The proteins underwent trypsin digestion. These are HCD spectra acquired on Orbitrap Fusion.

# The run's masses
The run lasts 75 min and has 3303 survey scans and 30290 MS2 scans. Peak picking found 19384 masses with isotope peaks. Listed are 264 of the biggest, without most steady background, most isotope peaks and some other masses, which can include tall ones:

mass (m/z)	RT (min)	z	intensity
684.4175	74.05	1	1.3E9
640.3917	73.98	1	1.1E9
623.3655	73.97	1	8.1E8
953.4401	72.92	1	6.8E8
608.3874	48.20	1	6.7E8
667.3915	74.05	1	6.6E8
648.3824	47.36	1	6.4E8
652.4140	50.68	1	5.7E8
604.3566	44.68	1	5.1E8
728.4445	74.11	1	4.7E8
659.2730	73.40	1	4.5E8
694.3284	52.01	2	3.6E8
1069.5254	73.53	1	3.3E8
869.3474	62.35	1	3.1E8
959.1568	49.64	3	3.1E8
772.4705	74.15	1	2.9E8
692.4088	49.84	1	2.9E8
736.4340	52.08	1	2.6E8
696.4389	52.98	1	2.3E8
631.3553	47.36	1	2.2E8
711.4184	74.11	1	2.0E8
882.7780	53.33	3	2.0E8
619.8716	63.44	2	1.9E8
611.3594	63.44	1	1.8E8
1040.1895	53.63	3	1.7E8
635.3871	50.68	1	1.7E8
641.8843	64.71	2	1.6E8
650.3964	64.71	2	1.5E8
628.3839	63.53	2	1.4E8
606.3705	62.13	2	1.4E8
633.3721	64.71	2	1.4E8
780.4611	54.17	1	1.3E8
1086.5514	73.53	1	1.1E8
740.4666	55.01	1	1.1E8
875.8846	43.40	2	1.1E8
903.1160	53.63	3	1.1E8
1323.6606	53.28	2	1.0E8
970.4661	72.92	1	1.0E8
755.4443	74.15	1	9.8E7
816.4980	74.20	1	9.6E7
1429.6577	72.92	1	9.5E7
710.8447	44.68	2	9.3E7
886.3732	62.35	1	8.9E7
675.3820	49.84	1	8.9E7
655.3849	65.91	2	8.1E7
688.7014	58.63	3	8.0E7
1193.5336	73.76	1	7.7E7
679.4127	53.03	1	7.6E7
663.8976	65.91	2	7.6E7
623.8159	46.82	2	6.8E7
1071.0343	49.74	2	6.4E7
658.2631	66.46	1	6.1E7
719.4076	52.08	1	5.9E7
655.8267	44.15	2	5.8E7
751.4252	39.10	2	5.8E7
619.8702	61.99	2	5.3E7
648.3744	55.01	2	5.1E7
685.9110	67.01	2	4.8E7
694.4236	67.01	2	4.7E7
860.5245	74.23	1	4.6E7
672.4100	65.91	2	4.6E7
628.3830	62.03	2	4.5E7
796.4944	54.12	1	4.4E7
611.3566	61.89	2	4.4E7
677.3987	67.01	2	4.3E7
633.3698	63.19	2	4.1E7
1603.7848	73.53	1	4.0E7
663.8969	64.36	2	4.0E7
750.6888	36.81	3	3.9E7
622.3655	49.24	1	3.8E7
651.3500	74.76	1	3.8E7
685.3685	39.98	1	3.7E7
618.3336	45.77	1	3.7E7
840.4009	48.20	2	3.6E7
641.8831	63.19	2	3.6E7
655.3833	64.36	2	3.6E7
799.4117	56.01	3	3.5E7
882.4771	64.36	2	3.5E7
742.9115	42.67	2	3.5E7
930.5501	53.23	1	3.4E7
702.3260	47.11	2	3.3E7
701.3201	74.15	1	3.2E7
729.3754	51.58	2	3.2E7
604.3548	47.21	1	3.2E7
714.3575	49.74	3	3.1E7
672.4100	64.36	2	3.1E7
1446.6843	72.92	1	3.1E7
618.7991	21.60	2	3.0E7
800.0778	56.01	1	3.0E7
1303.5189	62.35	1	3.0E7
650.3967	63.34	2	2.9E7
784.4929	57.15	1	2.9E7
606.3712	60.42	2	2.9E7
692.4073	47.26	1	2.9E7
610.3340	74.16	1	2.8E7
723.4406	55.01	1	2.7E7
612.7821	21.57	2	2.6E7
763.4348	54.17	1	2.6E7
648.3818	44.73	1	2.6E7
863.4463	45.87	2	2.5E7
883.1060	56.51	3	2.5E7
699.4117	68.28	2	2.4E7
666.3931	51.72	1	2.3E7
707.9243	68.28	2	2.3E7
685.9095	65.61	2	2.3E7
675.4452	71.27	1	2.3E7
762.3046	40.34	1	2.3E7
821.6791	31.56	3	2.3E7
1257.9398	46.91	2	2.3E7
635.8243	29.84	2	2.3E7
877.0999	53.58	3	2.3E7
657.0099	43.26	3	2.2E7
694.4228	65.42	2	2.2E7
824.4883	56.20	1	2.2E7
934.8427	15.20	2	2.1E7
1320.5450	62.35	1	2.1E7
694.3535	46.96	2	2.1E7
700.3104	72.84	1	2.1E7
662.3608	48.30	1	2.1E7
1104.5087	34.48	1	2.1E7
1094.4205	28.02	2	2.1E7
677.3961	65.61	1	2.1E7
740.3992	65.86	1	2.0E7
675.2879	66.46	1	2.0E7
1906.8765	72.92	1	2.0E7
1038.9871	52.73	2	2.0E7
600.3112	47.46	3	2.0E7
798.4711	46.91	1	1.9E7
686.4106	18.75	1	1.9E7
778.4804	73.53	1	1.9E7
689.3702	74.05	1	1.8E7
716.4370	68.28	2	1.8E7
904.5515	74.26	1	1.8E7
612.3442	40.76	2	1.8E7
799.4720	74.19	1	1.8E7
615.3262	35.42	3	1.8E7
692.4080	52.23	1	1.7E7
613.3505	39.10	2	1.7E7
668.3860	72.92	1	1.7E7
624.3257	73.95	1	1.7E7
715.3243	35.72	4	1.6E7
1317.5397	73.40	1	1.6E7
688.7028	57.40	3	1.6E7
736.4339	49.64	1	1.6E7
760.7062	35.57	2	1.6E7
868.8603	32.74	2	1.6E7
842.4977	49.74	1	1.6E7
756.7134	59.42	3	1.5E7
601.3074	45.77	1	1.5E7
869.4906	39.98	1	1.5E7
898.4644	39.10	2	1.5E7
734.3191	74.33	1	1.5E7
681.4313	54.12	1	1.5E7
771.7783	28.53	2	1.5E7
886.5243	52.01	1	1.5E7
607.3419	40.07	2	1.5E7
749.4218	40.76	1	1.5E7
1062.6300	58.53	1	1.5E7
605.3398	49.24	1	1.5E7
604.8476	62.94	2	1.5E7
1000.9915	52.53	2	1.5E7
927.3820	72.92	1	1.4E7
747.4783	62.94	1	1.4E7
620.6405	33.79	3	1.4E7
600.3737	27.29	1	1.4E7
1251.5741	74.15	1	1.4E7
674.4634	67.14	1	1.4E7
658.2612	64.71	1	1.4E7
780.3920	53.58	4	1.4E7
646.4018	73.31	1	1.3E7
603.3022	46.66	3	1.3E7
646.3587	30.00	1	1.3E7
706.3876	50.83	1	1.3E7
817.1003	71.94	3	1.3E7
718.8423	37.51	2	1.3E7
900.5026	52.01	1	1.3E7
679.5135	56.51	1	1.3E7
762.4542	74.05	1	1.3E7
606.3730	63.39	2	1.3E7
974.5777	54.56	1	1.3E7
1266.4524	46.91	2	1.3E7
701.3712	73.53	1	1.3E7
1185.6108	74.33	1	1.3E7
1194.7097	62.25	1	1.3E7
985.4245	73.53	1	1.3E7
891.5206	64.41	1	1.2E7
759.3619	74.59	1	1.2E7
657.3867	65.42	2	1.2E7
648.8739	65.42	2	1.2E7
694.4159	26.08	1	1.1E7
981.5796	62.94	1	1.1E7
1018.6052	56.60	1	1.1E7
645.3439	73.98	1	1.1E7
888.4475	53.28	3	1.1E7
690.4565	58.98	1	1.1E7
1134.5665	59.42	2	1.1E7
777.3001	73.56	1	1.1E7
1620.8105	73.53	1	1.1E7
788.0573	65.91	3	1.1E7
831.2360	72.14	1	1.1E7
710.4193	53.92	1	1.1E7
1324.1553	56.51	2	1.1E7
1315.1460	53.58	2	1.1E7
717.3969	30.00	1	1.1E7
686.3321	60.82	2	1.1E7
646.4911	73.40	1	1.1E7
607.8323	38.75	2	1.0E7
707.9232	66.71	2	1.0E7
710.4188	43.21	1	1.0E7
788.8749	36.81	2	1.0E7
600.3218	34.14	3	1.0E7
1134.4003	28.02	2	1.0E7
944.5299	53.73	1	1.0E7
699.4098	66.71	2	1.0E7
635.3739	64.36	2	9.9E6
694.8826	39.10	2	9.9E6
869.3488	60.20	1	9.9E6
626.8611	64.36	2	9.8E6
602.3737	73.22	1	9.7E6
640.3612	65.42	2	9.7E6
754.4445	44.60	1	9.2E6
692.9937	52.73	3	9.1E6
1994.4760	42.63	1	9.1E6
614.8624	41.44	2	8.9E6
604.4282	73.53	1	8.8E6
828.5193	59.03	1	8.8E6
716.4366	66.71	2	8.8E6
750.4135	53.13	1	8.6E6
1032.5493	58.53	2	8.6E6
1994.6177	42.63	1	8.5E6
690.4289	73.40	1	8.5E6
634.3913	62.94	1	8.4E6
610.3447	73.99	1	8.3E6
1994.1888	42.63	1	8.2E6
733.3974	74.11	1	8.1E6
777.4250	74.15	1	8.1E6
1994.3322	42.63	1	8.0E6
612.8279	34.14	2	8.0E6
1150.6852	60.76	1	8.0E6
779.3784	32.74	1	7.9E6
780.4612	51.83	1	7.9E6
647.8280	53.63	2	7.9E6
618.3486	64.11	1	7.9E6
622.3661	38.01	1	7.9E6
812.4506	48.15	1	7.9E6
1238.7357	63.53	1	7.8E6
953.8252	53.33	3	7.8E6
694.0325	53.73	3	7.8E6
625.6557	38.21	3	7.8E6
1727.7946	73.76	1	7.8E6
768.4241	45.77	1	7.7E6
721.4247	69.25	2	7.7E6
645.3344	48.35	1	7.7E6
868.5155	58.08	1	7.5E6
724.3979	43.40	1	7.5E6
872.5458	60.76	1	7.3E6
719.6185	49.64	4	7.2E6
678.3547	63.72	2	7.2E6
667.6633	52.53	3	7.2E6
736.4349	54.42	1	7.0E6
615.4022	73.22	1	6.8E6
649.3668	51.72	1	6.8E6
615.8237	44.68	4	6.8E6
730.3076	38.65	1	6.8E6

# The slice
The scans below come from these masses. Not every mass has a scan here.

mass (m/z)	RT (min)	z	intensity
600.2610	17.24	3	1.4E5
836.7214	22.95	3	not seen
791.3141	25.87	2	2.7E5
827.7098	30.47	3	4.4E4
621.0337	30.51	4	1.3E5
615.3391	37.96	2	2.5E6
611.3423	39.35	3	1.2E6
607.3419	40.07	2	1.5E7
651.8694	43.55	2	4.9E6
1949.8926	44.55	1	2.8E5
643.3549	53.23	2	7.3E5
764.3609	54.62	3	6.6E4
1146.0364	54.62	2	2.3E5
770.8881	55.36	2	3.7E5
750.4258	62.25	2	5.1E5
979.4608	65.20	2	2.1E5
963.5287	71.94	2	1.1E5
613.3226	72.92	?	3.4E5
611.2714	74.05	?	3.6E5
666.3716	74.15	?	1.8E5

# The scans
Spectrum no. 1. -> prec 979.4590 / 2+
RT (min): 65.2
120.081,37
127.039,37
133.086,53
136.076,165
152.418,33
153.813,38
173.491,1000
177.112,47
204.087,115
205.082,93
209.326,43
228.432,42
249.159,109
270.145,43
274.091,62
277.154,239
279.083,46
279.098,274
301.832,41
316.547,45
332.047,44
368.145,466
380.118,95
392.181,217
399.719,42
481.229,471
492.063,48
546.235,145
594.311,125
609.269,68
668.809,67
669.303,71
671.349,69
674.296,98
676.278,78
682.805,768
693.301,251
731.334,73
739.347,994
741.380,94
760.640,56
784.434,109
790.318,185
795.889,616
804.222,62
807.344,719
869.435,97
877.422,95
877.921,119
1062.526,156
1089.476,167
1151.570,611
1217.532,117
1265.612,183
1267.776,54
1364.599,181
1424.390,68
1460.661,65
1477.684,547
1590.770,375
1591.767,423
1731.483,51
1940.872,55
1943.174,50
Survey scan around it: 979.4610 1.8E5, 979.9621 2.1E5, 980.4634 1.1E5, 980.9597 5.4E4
Peak annotations:
y2 +DA 205.08
y3 +Y 368.15
y4 +L 481.23
y5 +I 594.31
y6 +F 741.38
y7 +Q 869.44
y10 +PGQ 1151.57
y11 +N 1265.61
b6 546.24
b7 +F 693.30
b8 +N 807.34
b11 +PGQ 1089.48
b12 +Q 1217.53
b13 +F 1364.60
b14 +I 1477.68
b15 +L 1590.77
b7-NH3 676.28
b8-NH3 790.32
b14-NH3 1460.66
LY-CO internal 249.16
LY internal 277.15
YD internal 279.10
LYD internal 392.18
PGQQFI internal 671.35
immonium F 120.08
immonium Y 136.08
b15 isotope 1591.77
Proposed peptide: M(ox)GAGNVFNPGQQFILYDA
Conf.: firm
Next best: none found

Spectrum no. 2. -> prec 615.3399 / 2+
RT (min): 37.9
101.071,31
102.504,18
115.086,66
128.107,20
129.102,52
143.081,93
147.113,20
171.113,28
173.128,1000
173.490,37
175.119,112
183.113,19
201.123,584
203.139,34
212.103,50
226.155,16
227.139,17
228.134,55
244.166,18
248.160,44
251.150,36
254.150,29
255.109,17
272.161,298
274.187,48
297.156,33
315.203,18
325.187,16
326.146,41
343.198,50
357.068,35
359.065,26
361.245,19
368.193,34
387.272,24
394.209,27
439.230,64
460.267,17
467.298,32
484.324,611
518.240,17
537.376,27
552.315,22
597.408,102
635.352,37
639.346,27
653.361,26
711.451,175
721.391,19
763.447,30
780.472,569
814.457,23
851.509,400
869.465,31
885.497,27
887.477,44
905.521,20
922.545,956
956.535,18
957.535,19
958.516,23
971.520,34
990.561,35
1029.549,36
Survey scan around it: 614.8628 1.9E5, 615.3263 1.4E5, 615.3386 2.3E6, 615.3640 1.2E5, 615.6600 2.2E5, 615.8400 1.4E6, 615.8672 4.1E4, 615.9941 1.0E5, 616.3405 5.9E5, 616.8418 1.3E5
Peak annotations: -
Proposed peptide: no reliable match

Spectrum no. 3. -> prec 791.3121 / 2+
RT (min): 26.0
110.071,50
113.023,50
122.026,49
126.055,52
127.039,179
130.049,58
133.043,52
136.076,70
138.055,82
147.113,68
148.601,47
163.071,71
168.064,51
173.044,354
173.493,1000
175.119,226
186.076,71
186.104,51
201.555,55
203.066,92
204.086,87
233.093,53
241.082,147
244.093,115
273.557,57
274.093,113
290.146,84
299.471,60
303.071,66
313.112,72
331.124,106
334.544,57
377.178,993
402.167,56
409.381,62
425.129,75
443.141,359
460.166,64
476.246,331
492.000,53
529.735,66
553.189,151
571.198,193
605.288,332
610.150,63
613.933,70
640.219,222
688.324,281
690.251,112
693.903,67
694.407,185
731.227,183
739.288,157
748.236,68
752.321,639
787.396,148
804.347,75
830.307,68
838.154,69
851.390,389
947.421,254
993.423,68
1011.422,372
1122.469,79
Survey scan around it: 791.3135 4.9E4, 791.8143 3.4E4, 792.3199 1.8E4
Peak annotations:
y1 +R 175.12
y2 +D 290.15
y3 +S 377.18
y4 +V 476.25
y5 +E 605.29
y6 +M(ox) 752.32
y7 +V 851.39
y8 +C(cam) 1011.42
b2 +(pyro)-QE 241.08
b4 +SD 443.14
b5 +Q 571.20
b6 +C(cam) 731.23
y6-CH4SO 688.32
y7-CH4SO 787.40
y8-CH4SO 947.42
b4-H2O 425.13
b5-H2O 553.19
SD internal 203.07
DQ internal 244.09
SDQ-H2O internal 313.11
SDQ internal 331.12
ESDQ internal 460.17
immonium C(cam) 133.04
Proposed peptide: (pyro)-QESDQC(cam)VM(ox)EVSDR
Conf.: firm
Next best: none found

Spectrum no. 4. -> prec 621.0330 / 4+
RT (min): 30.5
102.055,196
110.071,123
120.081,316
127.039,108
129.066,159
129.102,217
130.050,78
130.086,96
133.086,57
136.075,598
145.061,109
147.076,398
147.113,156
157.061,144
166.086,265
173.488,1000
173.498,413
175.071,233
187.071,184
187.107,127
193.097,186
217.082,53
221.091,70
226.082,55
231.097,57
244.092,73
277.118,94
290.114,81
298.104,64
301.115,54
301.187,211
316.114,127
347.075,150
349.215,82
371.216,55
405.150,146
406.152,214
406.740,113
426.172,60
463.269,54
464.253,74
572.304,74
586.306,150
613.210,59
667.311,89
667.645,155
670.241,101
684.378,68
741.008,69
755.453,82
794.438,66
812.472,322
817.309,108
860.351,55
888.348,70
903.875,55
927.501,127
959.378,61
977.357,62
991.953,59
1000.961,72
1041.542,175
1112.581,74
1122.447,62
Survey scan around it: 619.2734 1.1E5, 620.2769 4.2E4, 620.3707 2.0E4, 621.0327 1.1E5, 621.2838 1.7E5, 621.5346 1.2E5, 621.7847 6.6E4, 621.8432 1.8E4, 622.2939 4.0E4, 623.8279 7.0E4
Peak annotations:
y1 +K 147.11
y3 +PG 301.19
y7 755.45
y8 +G 812.47
y8 2+ 406.74
y9 +D 927.50
y9 2+ 464.25
y10 +N 1041.54
y11 +A 1112.58
y20 3+ 667.31
b2 +SS 175.07
y1-H2O 129.10
y1-NH3 130.09
y2-NH3 187.11
y20-NH3 2+ 991.95
b2-H2O 157.06
b3-H2O 244.09
b4-H2O 301.12
a2 147.08
immonium H 110.07
immonium F 120.08
immonium Y 136.08
y20 3+ isotope 667.65
Proposed peptide: SSSGYGGSDHTDFAANDGGQRLPGK
Conf.: good
Next best: none found

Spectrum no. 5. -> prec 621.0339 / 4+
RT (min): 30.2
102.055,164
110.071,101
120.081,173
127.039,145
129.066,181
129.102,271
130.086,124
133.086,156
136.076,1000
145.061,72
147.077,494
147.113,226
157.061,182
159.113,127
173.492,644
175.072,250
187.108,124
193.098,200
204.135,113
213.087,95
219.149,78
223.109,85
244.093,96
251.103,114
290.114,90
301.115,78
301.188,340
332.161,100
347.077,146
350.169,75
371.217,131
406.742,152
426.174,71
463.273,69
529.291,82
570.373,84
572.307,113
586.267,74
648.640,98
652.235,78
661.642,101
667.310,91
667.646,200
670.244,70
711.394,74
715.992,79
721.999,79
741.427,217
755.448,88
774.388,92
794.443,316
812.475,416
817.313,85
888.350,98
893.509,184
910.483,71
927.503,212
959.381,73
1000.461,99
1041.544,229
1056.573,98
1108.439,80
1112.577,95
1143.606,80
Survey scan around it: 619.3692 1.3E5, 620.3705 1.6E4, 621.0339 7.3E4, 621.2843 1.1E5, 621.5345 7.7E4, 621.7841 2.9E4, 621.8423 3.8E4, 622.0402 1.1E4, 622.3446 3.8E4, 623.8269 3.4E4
Same precursor as scan 4 and at about the same time. Recurring here: scan 4's y3, y7, y8, y8 2+, y9, y10, y11 and y20 3+.
Peak annotations:
y1 +K 147.11
y2 +G 204.14
y3 +P 301.19
y5 +RL 570.37
y7 +GQ 755.45
y8 +G 812.48
y8 2+ 406.74
y9 +D 927.50
y10 +N 1041.54
y11 +A 1112.58
y20 2+ 1000.46
y20 3+ 667.31
b2 +SS 175.07
y1-H2O 129.10
y1-NH3 130.09
y2-NH3 187.11
y9-NH3 910.48
b2-H2O 157.06
b3-H2O 244.09
b4-H2O 301.12
a2 147.08
SG internal 145.06
immonium H 110.07
immonium F 120.08
immonium Y 136.08
y20 3+ isotope 667.65
Proposed peptide: SSSGYGGSDHTDFAANDGGQRLPGK
Conf.: good
Next best: none found

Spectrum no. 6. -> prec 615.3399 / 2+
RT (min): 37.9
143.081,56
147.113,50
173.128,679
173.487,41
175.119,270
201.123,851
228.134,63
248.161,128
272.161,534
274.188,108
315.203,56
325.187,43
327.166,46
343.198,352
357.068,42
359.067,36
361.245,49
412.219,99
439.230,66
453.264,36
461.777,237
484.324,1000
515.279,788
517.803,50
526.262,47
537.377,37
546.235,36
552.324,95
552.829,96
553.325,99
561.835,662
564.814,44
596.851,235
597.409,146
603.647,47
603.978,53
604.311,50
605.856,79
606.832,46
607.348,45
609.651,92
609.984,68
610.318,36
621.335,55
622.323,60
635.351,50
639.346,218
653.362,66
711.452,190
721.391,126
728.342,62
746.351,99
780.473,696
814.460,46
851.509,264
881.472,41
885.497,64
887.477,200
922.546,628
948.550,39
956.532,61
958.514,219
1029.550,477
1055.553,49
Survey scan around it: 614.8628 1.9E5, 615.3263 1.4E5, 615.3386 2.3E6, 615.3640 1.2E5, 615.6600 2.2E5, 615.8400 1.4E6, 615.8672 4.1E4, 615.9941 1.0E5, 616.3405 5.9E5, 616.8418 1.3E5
Peak annotations: -
Proposed peptide: not identified

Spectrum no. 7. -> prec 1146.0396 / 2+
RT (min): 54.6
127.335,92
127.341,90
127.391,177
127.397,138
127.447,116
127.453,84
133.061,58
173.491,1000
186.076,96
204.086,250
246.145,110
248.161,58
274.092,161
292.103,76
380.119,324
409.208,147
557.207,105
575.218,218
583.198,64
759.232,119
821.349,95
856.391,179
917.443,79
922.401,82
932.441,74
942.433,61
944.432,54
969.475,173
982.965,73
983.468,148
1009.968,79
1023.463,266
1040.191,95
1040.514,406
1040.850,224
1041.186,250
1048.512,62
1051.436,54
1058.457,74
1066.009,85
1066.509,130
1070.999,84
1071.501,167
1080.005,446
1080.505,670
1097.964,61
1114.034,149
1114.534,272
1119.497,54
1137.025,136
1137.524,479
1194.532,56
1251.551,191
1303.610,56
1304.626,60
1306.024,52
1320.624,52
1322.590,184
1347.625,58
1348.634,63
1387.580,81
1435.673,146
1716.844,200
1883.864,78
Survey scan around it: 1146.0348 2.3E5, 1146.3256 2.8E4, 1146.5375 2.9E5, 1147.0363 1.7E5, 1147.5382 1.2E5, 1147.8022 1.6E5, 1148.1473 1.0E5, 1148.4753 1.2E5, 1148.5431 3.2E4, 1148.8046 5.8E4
Peak annotations:
y1 +N 133.06
y2 +L 246.15
y3 +Y 409.21
y7 944.43
y9 +SY 1194.53
y10 +G 1251.55
y11 +A 1322.59
y12 +L 1435.67
y15 +PAL 1716.84
y16 2+ +M(ox) 932.44
y17 2+ +T 982.97
b4 575.22
b7 +PAL 856.39
b8 +L 969.48
b9 +A 1040.51
b12 +GSY 1347.63
b17 2+ 1023.46
b18 2+ +L 1080.01
b4-H2O 557.21
b18-H2O 2+ 1071.00
b18-NH3 2+ 1071.50
parent-CH4SO 2+ 1114.03
parent-H2O 2+ 1137.03
parent-NH3 2+ 1137.52
y17 2+ isotope 983.47
b18 2+ isotope 1080.51
parent-CH4SO 2+ isotope 1114.53
b12 isotope 1348.63
Proposed peptide: YYTM(ox)PALLAGSYYKDEYLN
Conf.: firm
Next best: none found

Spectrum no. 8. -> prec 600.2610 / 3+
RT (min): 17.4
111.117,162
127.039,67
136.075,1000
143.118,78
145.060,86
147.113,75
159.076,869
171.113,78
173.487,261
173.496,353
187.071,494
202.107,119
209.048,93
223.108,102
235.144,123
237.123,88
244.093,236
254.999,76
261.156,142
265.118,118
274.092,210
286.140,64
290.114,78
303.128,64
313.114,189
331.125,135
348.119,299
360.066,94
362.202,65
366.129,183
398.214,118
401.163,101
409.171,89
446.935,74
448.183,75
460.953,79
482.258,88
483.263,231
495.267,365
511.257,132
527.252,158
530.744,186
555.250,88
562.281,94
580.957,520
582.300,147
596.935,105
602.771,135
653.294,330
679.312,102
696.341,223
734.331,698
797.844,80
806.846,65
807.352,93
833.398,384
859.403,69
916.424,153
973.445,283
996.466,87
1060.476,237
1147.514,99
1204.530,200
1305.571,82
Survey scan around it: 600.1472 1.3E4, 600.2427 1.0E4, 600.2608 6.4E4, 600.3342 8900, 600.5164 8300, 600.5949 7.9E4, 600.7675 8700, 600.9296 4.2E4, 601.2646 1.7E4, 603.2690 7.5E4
Peak annotations:
y1 +K 147.11
y2 +N 261.16
y3 +H 398.21
y4 +P 495.27
y5 +S 582.30
y6 +N 696.34
y7 +Y 859.40
y8 +G 916.42
y9 +G 973.45
y10 +S 1060.48
y10 2+ 530.74
y11 +S 1147.51
y12 +G 1204.53
y12 2+ 602.77
y13 +T 1305.57
y13 2+ 653.29
y16 2+ +GSY 806.85
b2 +DA 187.07
b3 +G 244.09
b4 +S 331.13
y6-NH3 679.31
y16-H2O 2+ 797.84
b4-H2O 313.11
a2 159.08
a4 303.13
GS internal 145.06
YT-CO internal 237.12
YT internal 265.12
GSYT internal 409.17
immonium Y 136.08
y16 2+ isotope 807.35
Proposed peptide: DAGSYTGSSGGYNSPHNK
Conf.: firm
Next best: none found

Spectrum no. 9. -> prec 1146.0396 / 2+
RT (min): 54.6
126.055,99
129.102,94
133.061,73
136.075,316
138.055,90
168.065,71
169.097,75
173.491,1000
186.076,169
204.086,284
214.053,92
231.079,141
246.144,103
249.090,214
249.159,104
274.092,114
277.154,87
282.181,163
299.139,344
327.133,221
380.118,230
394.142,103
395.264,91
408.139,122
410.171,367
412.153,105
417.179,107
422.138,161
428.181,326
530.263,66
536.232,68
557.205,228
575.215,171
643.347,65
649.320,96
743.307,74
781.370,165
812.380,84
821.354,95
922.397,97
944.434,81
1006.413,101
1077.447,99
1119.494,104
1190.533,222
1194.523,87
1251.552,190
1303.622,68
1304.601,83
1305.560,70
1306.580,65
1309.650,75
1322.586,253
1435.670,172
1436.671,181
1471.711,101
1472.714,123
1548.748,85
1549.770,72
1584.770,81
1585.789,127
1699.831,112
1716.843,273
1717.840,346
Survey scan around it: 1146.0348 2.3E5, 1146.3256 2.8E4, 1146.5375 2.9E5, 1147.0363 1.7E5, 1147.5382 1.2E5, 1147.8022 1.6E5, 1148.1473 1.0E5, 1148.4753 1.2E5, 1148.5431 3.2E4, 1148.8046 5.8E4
Same precursor as scan 7 and at about the same time. Shared peaks include scan 7's y1, y2, y7, y9, y10, y11, y12 and y15.
Peak annotations:
y1 +N 133.06
y2 +L 246.14
y6 781.37
y7 +Y 944.43
y9 +SY 1194.52
y10 +G 1251.55
y11 +A 1322.59
y12 +L 1435.67
y13 +L 1548.75
y15 +PA 1716.84
b2 +YY 327.13
b3 +T 428.18
b4 +M(ox) 575.22
b6 +PA 743.31
y11-NH3 1305.56
y15-NH3 1699.83
b3-H2O 410.17
b4-H2O 557.21
a2 299.14
PAL internal 282.18
YTM(ox)-H2O internal 394.14
PALL internal 395.26
DEY internal 408.14
YTM(ox) internal 412.15
TM(ox)PA internal 417.18
YKDE internal 536.23
immonium Y 136.08
y12 isotope 1436.67
y15 isotope 1717.84
Proposed peptide: YYTM(ox)PALLAGSYYKDEYLN
Conf.: firm
Next best: none found

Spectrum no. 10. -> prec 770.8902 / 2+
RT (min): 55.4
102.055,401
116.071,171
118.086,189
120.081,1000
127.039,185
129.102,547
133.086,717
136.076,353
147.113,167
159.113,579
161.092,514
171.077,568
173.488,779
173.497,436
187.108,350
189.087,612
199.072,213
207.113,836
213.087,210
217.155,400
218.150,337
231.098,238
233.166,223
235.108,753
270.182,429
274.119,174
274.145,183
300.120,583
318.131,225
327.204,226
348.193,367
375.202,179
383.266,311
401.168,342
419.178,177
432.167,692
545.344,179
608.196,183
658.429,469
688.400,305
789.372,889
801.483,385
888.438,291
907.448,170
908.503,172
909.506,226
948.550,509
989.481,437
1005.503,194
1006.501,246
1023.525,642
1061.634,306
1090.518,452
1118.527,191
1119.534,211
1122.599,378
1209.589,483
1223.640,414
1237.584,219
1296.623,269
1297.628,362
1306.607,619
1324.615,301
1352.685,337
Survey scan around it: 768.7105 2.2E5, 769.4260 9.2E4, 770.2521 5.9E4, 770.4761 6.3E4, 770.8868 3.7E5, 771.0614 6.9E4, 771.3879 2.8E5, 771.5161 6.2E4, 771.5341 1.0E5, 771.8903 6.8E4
Peak annotations:
y1 +V 118.09
y2 +V 217.16
y8 908.50
y9 +D 1023.53
y10 +V 1122.60
y11 +T 1223.64
y12 +E 1352.69
b2 +TS 189.09
b3 +E 318.13
b4 +T 419.18
b7 +VDR 789.37
b10 +PFG 1090.52
b11 +F 1237.58
b12 +S 1324.62
y9-H2O 1005.50
y9-NH3 1006.50
b2-H2O 171.08
b3-H2O 300.12
b4-H2O 401.17
b12-H2O 1306.61
a2 161.09
a11 1209.59
a12 1296.62
immonium E 102.06
immonium F 120.08
a12 isotope 1297.63
Proposed peptide: TSETVDRPFGFSVV
Conf.: firm
Next best: none found

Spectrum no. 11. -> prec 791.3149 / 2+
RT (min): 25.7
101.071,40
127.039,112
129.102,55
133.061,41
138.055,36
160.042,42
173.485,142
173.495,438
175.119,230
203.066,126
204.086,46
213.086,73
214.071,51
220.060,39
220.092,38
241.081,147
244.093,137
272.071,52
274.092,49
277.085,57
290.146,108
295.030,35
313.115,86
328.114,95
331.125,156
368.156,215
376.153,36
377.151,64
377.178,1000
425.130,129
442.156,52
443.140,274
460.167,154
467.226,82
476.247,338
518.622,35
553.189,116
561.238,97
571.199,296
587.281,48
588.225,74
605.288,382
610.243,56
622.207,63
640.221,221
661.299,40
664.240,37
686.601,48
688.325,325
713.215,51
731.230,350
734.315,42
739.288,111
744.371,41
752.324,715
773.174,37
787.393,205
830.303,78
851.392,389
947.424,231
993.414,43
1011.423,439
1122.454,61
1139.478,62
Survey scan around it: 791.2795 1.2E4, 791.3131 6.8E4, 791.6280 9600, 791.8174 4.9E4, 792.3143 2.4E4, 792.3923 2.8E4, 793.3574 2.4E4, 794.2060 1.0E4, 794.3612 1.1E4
Same precursor as scan 3 and at about the same time. The peaks in common include scan 3's y1, y2, y3, y4, y5, y6, y7 and y8.
Peak annotations:
y1 +R 175.12
y2 +D 290.15
y3 +S 377.18
y4 +V 476.25
y5 +E 605.29
y6 +M(ox) 752.32
y7 +V 851.39
y8 +C(cam) 1011.42
y9 +Q 1139.48
b2 +(pyro)-QE 241.08
b3 +S 328.11
b4 +D 443.14
b5 +Q 571.20
b6 +C(cam) 731.23
b7 +V 830.30
y5-H2O 587.28
y6-CH4SO 688.33
y6-H2O 734.32
y6-NH3 2+ 368.16
y7-CH4SO 787.39
y8-CH4SO 947.42
y8-H2O 993.41
y9-NH3 1122.45
y9-H2O 2+ 561.24
b4-H2O 425.13
b5-H2O 553.19
b6-H2O 713.22
a2 213.09
SD internal 203.07
DQ internal 244.09
M(ox)E internal 277.09
SDQ-H2O internal 313.12
SDQ internal 331.13
VM(ox)E internal 376.15
ESDQ internal 460.17
immonium Q 101.07
Proposed peptide: (pyro)-QESDQC(cam)VM(ox)EVSDR
Conf.: firm
Next best: none found

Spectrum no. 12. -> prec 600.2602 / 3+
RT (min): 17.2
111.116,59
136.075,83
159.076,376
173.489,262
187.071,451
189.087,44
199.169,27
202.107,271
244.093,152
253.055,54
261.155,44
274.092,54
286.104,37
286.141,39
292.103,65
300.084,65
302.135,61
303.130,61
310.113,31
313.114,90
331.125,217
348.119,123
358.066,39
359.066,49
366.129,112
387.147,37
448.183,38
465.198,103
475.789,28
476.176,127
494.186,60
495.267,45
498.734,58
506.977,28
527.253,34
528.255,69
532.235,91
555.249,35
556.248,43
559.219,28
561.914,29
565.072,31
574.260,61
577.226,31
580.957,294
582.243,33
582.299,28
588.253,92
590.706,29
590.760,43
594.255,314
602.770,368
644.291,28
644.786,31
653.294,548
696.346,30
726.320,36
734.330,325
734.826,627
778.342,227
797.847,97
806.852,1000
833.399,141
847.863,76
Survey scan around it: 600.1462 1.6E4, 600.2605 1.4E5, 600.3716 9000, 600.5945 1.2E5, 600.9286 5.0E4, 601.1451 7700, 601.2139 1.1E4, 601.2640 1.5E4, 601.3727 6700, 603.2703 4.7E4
The same precursor as scan 8 and at about the same time. Recurring here: scan 8's b4, y2, y4, y5, y6, y12 2+, y13 2+ and y16 2+.
Peak annotations:
y2 +NK 261.16
y4 +PH 495.27
y5 +S 582.30
y6 +N 696.35
y11 2+ 574.26
y12 2+ +G 602.77
y13 2+ +T 653.29
y14 2+ +Y 734.83
y15 2+ +S 778.34
y16 2+ +G 806.85
y17 3+ +A 561.91
b2 +DA 187.07
b3 +G 244.09
b4 +S 331.13
b5 +Y 494.19
y13-H2O 2+ 644.29
y13-NH3 2+ 644.79
y16-H2O 2+ 797.85
b4-H2O 313.11
b5-H2O 476.18
b6-H2O 577.23
a2 159.08
a4 303.13
parent-H2O 3+ 594.26
immonium Y 136.08
Proposed peptide: DAGSYTGSSGGYNSPHNK
Conf.: firm
Next best: none found

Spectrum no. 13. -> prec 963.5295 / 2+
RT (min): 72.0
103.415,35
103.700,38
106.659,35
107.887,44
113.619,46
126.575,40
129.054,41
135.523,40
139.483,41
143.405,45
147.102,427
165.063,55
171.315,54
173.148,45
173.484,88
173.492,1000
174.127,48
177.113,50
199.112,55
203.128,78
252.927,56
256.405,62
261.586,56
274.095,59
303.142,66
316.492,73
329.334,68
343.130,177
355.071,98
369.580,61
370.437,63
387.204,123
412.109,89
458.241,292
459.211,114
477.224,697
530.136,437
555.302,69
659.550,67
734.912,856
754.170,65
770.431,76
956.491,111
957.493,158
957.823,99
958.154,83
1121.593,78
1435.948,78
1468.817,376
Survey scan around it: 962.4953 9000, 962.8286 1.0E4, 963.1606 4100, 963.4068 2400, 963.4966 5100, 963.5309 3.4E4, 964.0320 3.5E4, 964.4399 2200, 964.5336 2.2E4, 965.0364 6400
Peak annotations:
y13 1468.82
y13 2+ 734.91
y14 2+ +A 770.43
b3 +VTW 387.20
b4 +A 458.24
Proposed peptide: VTWAPPPSIDLTNFLVR
Conf.: tentative
Next best: none found

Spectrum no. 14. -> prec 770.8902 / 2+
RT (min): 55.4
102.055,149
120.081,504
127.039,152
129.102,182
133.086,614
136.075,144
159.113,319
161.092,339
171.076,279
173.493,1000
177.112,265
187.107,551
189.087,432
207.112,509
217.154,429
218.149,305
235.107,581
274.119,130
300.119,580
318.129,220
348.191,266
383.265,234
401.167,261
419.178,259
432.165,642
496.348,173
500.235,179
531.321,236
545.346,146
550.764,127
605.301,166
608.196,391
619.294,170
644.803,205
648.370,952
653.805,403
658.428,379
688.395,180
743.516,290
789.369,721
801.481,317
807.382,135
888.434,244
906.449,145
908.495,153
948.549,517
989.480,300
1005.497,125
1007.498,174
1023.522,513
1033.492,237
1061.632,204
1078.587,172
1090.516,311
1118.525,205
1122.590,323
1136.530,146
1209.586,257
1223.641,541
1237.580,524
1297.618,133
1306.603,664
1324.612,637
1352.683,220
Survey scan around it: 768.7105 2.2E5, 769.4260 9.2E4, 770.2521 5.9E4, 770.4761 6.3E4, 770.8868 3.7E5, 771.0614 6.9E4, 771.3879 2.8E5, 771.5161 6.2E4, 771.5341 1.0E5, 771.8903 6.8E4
Same precursor as scan 10 and at about the same time. Recurring here: scan 10's b11, b12, y2, y8, y9, y10, y11 and y12.
Peak annotations:
y2 +VV 217.15
y8 908.50
y9 +D 1023.52
y10 +V 1122.59
y11 +T 1223.64
y12 +E 1352.68
b2 +TS 189.09
b3 +E 318.13
b4 +T 419.18
b7 +VDR 789.37
b9 +PF 1033.49
b10 +G 1090.52
b11 +F 1237.58
b11 2+ 619.29
b12 +S 1324.61
b2-H2O 171.08
b3-H2O 300.12
b4-H2O 401.17
b5-H2O 500.24
b12-H2O 1306.60
b12-H2O 2+ 653.81
a2 161.09
a9 1005.50
a11 1209.59
SV-CO internal 159.11
SV internal 187.11
FS-CO internal 207.11
FS internal 235.11
immonium E 102.06
immonium F 120.08
Proposed peptide: TSETVDRPFGFSVV
Conf.: firm
Next best: none found

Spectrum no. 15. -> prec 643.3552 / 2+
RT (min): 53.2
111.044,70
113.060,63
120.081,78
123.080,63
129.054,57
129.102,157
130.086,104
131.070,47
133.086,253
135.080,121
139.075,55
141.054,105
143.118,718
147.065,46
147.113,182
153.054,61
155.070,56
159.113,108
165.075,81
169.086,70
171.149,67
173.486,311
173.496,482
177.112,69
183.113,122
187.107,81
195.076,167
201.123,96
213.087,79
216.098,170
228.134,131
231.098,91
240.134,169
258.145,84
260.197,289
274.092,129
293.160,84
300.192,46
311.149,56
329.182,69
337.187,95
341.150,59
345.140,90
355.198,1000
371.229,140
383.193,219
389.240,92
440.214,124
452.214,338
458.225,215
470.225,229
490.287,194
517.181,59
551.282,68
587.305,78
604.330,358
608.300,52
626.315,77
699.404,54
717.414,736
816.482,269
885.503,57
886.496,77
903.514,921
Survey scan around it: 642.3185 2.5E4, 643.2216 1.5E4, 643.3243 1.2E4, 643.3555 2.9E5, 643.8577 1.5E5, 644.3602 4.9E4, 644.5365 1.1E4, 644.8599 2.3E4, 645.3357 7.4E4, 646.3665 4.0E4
Peak annotations:
y1 +K 147.11
y2 +I 260.20
y3 +E 389.24
y4 +T 490.29
y5 +N 604.33
y6 +L 717.41
y7 +V 816.48
y8 +S 903.51
b2 +(pyro)-QT 213.09
b4 +GI 383.19
b5 +S 470.23
y1-H2O 129.10
y1-NH3 130.09
y3-H2O 371.23
y5-NH3 587.31
y6-H2O 699.40
y8-H2O 885.50
b2-H2O 195.08
b5-H2O 452.21
b6-H2O 551.28
a4 355.20
SV-CO internal 159.11
IS-H2O internal 183.11
SV internal 187.11
IS internal 201.12
NT internal 216.10
LN internal 228.13
TE internal 231.10
GIS-H2O internal 240.13
GIS internal 258.15
ISV internal 300.19
LNT internal 329.18
NTE internal 345.14
LNTE internal 458.23
Proposed peptide: (pyro)-QTGISVLNTEIK
Conf.: firm
Next best: none found

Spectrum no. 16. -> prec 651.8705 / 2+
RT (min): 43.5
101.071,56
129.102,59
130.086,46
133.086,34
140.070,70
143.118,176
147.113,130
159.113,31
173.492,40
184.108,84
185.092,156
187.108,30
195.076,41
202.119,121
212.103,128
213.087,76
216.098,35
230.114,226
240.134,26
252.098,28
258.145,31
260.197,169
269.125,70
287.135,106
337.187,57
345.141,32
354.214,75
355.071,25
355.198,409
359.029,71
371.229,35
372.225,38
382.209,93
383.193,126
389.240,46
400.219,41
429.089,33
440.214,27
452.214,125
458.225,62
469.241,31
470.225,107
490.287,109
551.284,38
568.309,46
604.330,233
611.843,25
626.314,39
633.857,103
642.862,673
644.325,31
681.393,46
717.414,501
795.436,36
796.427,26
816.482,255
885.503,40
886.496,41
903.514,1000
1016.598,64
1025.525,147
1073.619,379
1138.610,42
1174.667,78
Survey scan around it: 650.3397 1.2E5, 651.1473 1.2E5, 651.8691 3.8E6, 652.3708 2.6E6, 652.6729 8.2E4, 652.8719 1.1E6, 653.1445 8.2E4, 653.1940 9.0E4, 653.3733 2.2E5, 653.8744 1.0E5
Relative to scan 15, this peptide measures about 17.03 Da heavier. The peaks in common include scan 15's y1, y2, y3, y4, y5, y6, y7 and y8. Moved by the same mass: that scan's b2 to 230.11, b4 to 400.22.
Peak annotations:
y1 +K 147.11
y2 +I 260.20
y3 +E 389.24
y4 +T 490.29
y5 +N 604.33
y6 +L 717.41
y7 +V 816.48
y8 +S 903.51
y9 +I 1016.60
y10 +G 1073.62
y11 +T 1174.67
b2 +QT 230.11
b3 +G 287.14
b4 +I 400.22
y1-H2O 129.10
y1-NH3 130.09
y3-H2O 371.23
y8-H2O 885.50
y8-NH3 886.50
b2-H2O 212.10
b2-NH3 213.09
b3-H2O 269.13
b4-H2O 382.21
b4-NH3 383.19
b5-H2O 469.24
b5-NH3 470.23
b6-H2O 568.31
b7-H2O 681.39
b8-H2O 795.44
b8-NH3 796.43
b10-H2O 1025.53
b11-H2O 1138.61
a1 101.07
a2 202.12
a4 372.23
parent-H2O 2+ 642.86
SV-CO internal 159.11
SV internal 187.11
NT internal 216.10
GIS-H2O internal 240.13
GIS internal 258.15
NTE internal 345.14
LNTE internal 458.23
Proposed peptide: QTGISVLNTEIK
Conf.: firm
Next best: none found

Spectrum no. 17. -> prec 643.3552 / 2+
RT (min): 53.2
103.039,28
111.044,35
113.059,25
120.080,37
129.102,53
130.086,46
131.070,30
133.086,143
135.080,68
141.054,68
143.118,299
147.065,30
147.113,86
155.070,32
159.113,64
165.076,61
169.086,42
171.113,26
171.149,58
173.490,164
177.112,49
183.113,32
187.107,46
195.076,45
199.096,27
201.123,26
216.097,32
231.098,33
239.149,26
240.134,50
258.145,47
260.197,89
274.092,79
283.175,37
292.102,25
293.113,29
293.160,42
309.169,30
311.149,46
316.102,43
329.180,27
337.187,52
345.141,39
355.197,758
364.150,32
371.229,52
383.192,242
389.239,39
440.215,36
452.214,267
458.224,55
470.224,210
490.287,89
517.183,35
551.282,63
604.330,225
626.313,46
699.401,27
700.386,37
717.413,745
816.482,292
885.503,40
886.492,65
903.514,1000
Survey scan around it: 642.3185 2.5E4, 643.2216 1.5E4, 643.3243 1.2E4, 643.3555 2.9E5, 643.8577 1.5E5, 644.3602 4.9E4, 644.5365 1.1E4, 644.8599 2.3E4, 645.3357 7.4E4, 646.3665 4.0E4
Same precursor as scan 15 and at about the same time. Shared peaks include that scan's y1, y2, y3, y4, y5, y6, y7 and y8.
Peak annotations:
y1 +K 147.11
y2 +I 260.20
y3 +E 389.24
y4 +T 490.29
y5 +N 604.33
y6 +L 717.41
y7 +V 816.48
y8 +S 903.51
b4 383.19
b5 +S 470.22
y1-H2O 129.10
y1-NH3 130.09
y3-H2O 371.23
y6-H2O 699.40
y6-NH3 700.39
y8-H2O 885.50
y8-NH3 886.49
b2-H2O 195.08
b5-H2O 452.21
b6-H2O 551.28
a4 355.20
GI-CO internal 143.12
SV-CO internal 159.11
GI internal 171.11
IS-H2O internal 183.11
SV internal 187.11
IS internal 201.12
NT internal 216.10
TE internal 231.10
GIS-H2O internal 240.13
GIS internal 258.15
LNT internal 329.18
NTE internal 345.14
LNTE internal 458.22
Proposed peptide: (pyro)-QTGISVLNTEIK
Conf.: firm
Next best: none found

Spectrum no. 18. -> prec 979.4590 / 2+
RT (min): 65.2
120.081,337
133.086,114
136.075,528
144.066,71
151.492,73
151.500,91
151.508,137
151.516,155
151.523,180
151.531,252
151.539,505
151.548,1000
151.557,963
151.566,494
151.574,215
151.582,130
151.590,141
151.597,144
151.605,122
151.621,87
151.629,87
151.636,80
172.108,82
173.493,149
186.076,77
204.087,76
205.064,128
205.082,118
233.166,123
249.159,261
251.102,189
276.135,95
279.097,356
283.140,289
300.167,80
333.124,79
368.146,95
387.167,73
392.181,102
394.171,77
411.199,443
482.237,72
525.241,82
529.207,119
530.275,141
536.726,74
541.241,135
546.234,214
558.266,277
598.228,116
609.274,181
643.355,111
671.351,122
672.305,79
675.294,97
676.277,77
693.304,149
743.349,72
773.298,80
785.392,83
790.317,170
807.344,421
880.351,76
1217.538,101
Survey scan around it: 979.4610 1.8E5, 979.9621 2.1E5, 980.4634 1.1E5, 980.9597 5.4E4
The same precursor as scan 1 and at about the same time. Recurring here: scan 1's b6, b7, b8, b12, y2 and y3.
Peak annotations:
y2 +DA 205.08
y3 +Y 368.15
b2 +M(ox)G 205.06
b4 +AG 333.12
b6 +NV 546.23
b7 +F 693.30
b8 +N 807.34
b12 1217.54
b6-CH4SO 482.24
b6-NH3 529.21
b7-H2O 675.29
b7-NH3 676.28
b8-CH4SO 743.35
b8-NH3 790.32
PGQ internal 283.14
LYD internal 392.18
PGQQ internal 411.20
PGQQF internal 558.27
PGQQFI internal 671.35
immonium F 120.08
immonium Y 136.08
Proposed peptide: M(ox)GAGNVFNPGQQFILYDA
Conf.: good
Next best: none found

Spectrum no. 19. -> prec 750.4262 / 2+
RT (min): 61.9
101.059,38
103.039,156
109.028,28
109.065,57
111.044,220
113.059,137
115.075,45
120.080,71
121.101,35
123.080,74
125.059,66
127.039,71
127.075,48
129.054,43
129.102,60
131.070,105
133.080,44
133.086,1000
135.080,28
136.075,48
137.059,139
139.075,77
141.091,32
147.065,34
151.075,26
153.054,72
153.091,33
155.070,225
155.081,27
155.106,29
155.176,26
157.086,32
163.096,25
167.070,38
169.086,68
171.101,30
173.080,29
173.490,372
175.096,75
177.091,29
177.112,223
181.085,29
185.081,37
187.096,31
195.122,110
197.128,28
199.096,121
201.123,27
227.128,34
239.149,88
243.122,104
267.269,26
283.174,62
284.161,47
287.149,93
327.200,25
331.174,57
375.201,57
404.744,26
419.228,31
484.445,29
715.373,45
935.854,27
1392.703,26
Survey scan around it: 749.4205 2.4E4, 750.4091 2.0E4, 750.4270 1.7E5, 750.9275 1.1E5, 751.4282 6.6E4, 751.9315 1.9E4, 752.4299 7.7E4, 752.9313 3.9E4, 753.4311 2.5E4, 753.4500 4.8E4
Peak annotations: -
Proposed peptide: not identified

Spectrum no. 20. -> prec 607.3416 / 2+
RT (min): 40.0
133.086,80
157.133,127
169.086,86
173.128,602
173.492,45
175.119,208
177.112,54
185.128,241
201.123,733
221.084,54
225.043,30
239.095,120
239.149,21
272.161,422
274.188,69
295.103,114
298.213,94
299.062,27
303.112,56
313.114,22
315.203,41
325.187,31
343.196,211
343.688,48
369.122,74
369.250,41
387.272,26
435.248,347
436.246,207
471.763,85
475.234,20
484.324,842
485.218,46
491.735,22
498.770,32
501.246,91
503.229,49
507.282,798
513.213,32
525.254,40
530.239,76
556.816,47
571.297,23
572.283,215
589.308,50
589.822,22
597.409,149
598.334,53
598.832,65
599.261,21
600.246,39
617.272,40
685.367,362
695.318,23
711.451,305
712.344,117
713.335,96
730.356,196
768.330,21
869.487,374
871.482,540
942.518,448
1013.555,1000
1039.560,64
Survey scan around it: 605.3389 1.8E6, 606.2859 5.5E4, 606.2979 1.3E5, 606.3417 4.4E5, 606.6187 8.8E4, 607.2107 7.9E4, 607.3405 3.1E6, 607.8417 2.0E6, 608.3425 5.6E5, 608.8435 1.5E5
Peak annotations:
y1 +R 175.12
y2 +V 274.19
y3 +I 387.27
y4 +P 484.32
y5 +L 597.41
y6 +N 711.45
y7 +C(cam) 871.48
y7 2+ 436.25
y8 +A 942.52
y8 2+ 471.76
y9 +A 1013.56
y9 2+ 507.28
y10 2+ +V 556.82
b2 +TV 201.12
b3 +A 272.16
b4 +A 343.20
b5 +C(cam) 503.23
b6 +N 617.27
b7 +L 730.36
b10 +PIV 1039.56
y9-NH3 2+ 498.77
b4-H2O 325.19
b5-H2O 485.22
b6-H2O 599.26
b6-NH3 600.25
b7-H2O 712.34
b7-NH3 713.34
a2 173.13
a4 315.20
a5 475.23
parent-H2O 2+ 598.33
parent-NH3 2+ 598.83
AAC(cam) internal 303.11
Proposed peptide: TVAAC(cam)NLPIVR
Conf.: firm
Next best: none found

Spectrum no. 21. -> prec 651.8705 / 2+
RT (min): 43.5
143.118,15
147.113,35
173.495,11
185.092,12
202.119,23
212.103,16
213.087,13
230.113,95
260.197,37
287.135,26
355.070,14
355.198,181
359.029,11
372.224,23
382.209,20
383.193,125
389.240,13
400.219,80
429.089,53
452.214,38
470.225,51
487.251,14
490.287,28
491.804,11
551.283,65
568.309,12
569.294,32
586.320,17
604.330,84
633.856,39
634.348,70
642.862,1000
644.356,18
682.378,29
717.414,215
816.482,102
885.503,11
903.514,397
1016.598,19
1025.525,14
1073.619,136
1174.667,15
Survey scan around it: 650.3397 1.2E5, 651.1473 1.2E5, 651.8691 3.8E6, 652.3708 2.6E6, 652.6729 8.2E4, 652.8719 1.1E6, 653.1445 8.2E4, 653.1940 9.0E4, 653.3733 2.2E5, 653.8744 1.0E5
Same precursor as scan 16 and at about the same time. Recurring here: scan 16's y4, y5, y6, y7, y8, y9, y10 and y11.
Peak annotations:
y1 +K 147.11
y2 +I 260.20
y3 +E 389.24
y4 +T 490.29
y5 +N 604.33
y6 +L 717.41
y7 +V 816.48
y8 +S 903.51
y9 +I 1016.60
y10 +G 1073.62
y11 +T 1174.67
b2 +QT 230.11
b3 +G 287.14
b4 +I 400.22
b5 +S 487.25
b6 +V 586.32
y8-H2O 885.50
b2-H2O 212.10
b2-NH3 213.09
b4-H2O 382.21
b4-NH3 383.19
b5-NH3 470.23
b6-H2O 568.31
b6-NH3 569.29
b7-NH3 682.38
b10-H2O 1025.53
a2 202.12
a4 372.22
parent-H2O 2+ 642.86
Proposed peptide: QTGISVLNTEIK
Conf.: firm
Next best: none found

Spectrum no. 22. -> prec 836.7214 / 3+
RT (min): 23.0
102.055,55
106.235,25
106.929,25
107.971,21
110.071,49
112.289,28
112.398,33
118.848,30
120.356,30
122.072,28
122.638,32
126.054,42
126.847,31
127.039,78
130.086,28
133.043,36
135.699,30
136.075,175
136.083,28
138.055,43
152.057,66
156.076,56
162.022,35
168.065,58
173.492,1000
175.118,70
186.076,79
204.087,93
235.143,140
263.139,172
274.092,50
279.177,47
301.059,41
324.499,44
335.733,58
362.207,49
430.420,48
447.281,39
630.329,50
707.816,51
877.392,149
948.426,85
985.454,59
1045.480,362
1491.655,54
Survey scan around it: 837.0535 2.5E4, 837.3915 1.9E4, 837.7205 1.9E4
Peak annotations:
y1 +R 175.12
y5 630.33
y7 +SC(cam) 877.39
y8 +A 948.43
y9 +P 1045.48
b2 +YV 263.14
b3 +V 362.21
a2 235.14
immonium H 110.07
immonium C(cam) 133.04
immonium Y 136.08
Proposed peptide: YVVVSHTAGSSC(cam)NTPASC(cam)QQQAR
Conf.: good
Next best: none found

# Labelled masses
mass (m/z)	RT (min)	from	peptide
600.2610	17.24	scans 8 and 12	DAGSYTGSSGGYNSPHNK
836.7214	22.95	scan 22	YVVVSHTAGSSC(cam)NTPASC(cam)QQQAR
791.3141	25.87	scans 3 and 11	(pyro)-QESDQC(cam)VM(ox)EVSDR
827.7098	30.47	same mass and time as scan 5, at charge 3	SSSGYGGSDHTDFAANDGGQRLPGK
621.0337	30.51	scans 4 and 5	SSSGYGGSDHTDFAANDGGQRLPGK
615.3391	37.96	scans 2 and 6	unknown
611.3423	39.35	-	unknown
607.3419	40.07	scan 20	TVAAC(cam)NLPIVR
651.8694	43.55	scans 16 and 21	QTGISVLNTEIK
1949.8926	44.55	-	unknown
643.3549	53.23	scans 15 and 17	(pyro)-QTGISVLNTEIK
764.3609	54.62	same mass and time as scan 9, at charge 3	YYTM(ox)PALLAGSYYKDEYLN
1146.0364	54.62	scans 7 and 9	YYTM(ox)PALLAGSYYKDEYLN
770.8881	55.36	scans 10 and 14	TSETVDRPFGFSVV
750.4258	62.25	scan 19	unknown
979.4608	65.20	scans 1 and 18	M(ox)GAGNVFNPGQQFILYDA
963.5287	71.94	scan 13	VTWAPPPSIDLTNFLVR (uncertain)
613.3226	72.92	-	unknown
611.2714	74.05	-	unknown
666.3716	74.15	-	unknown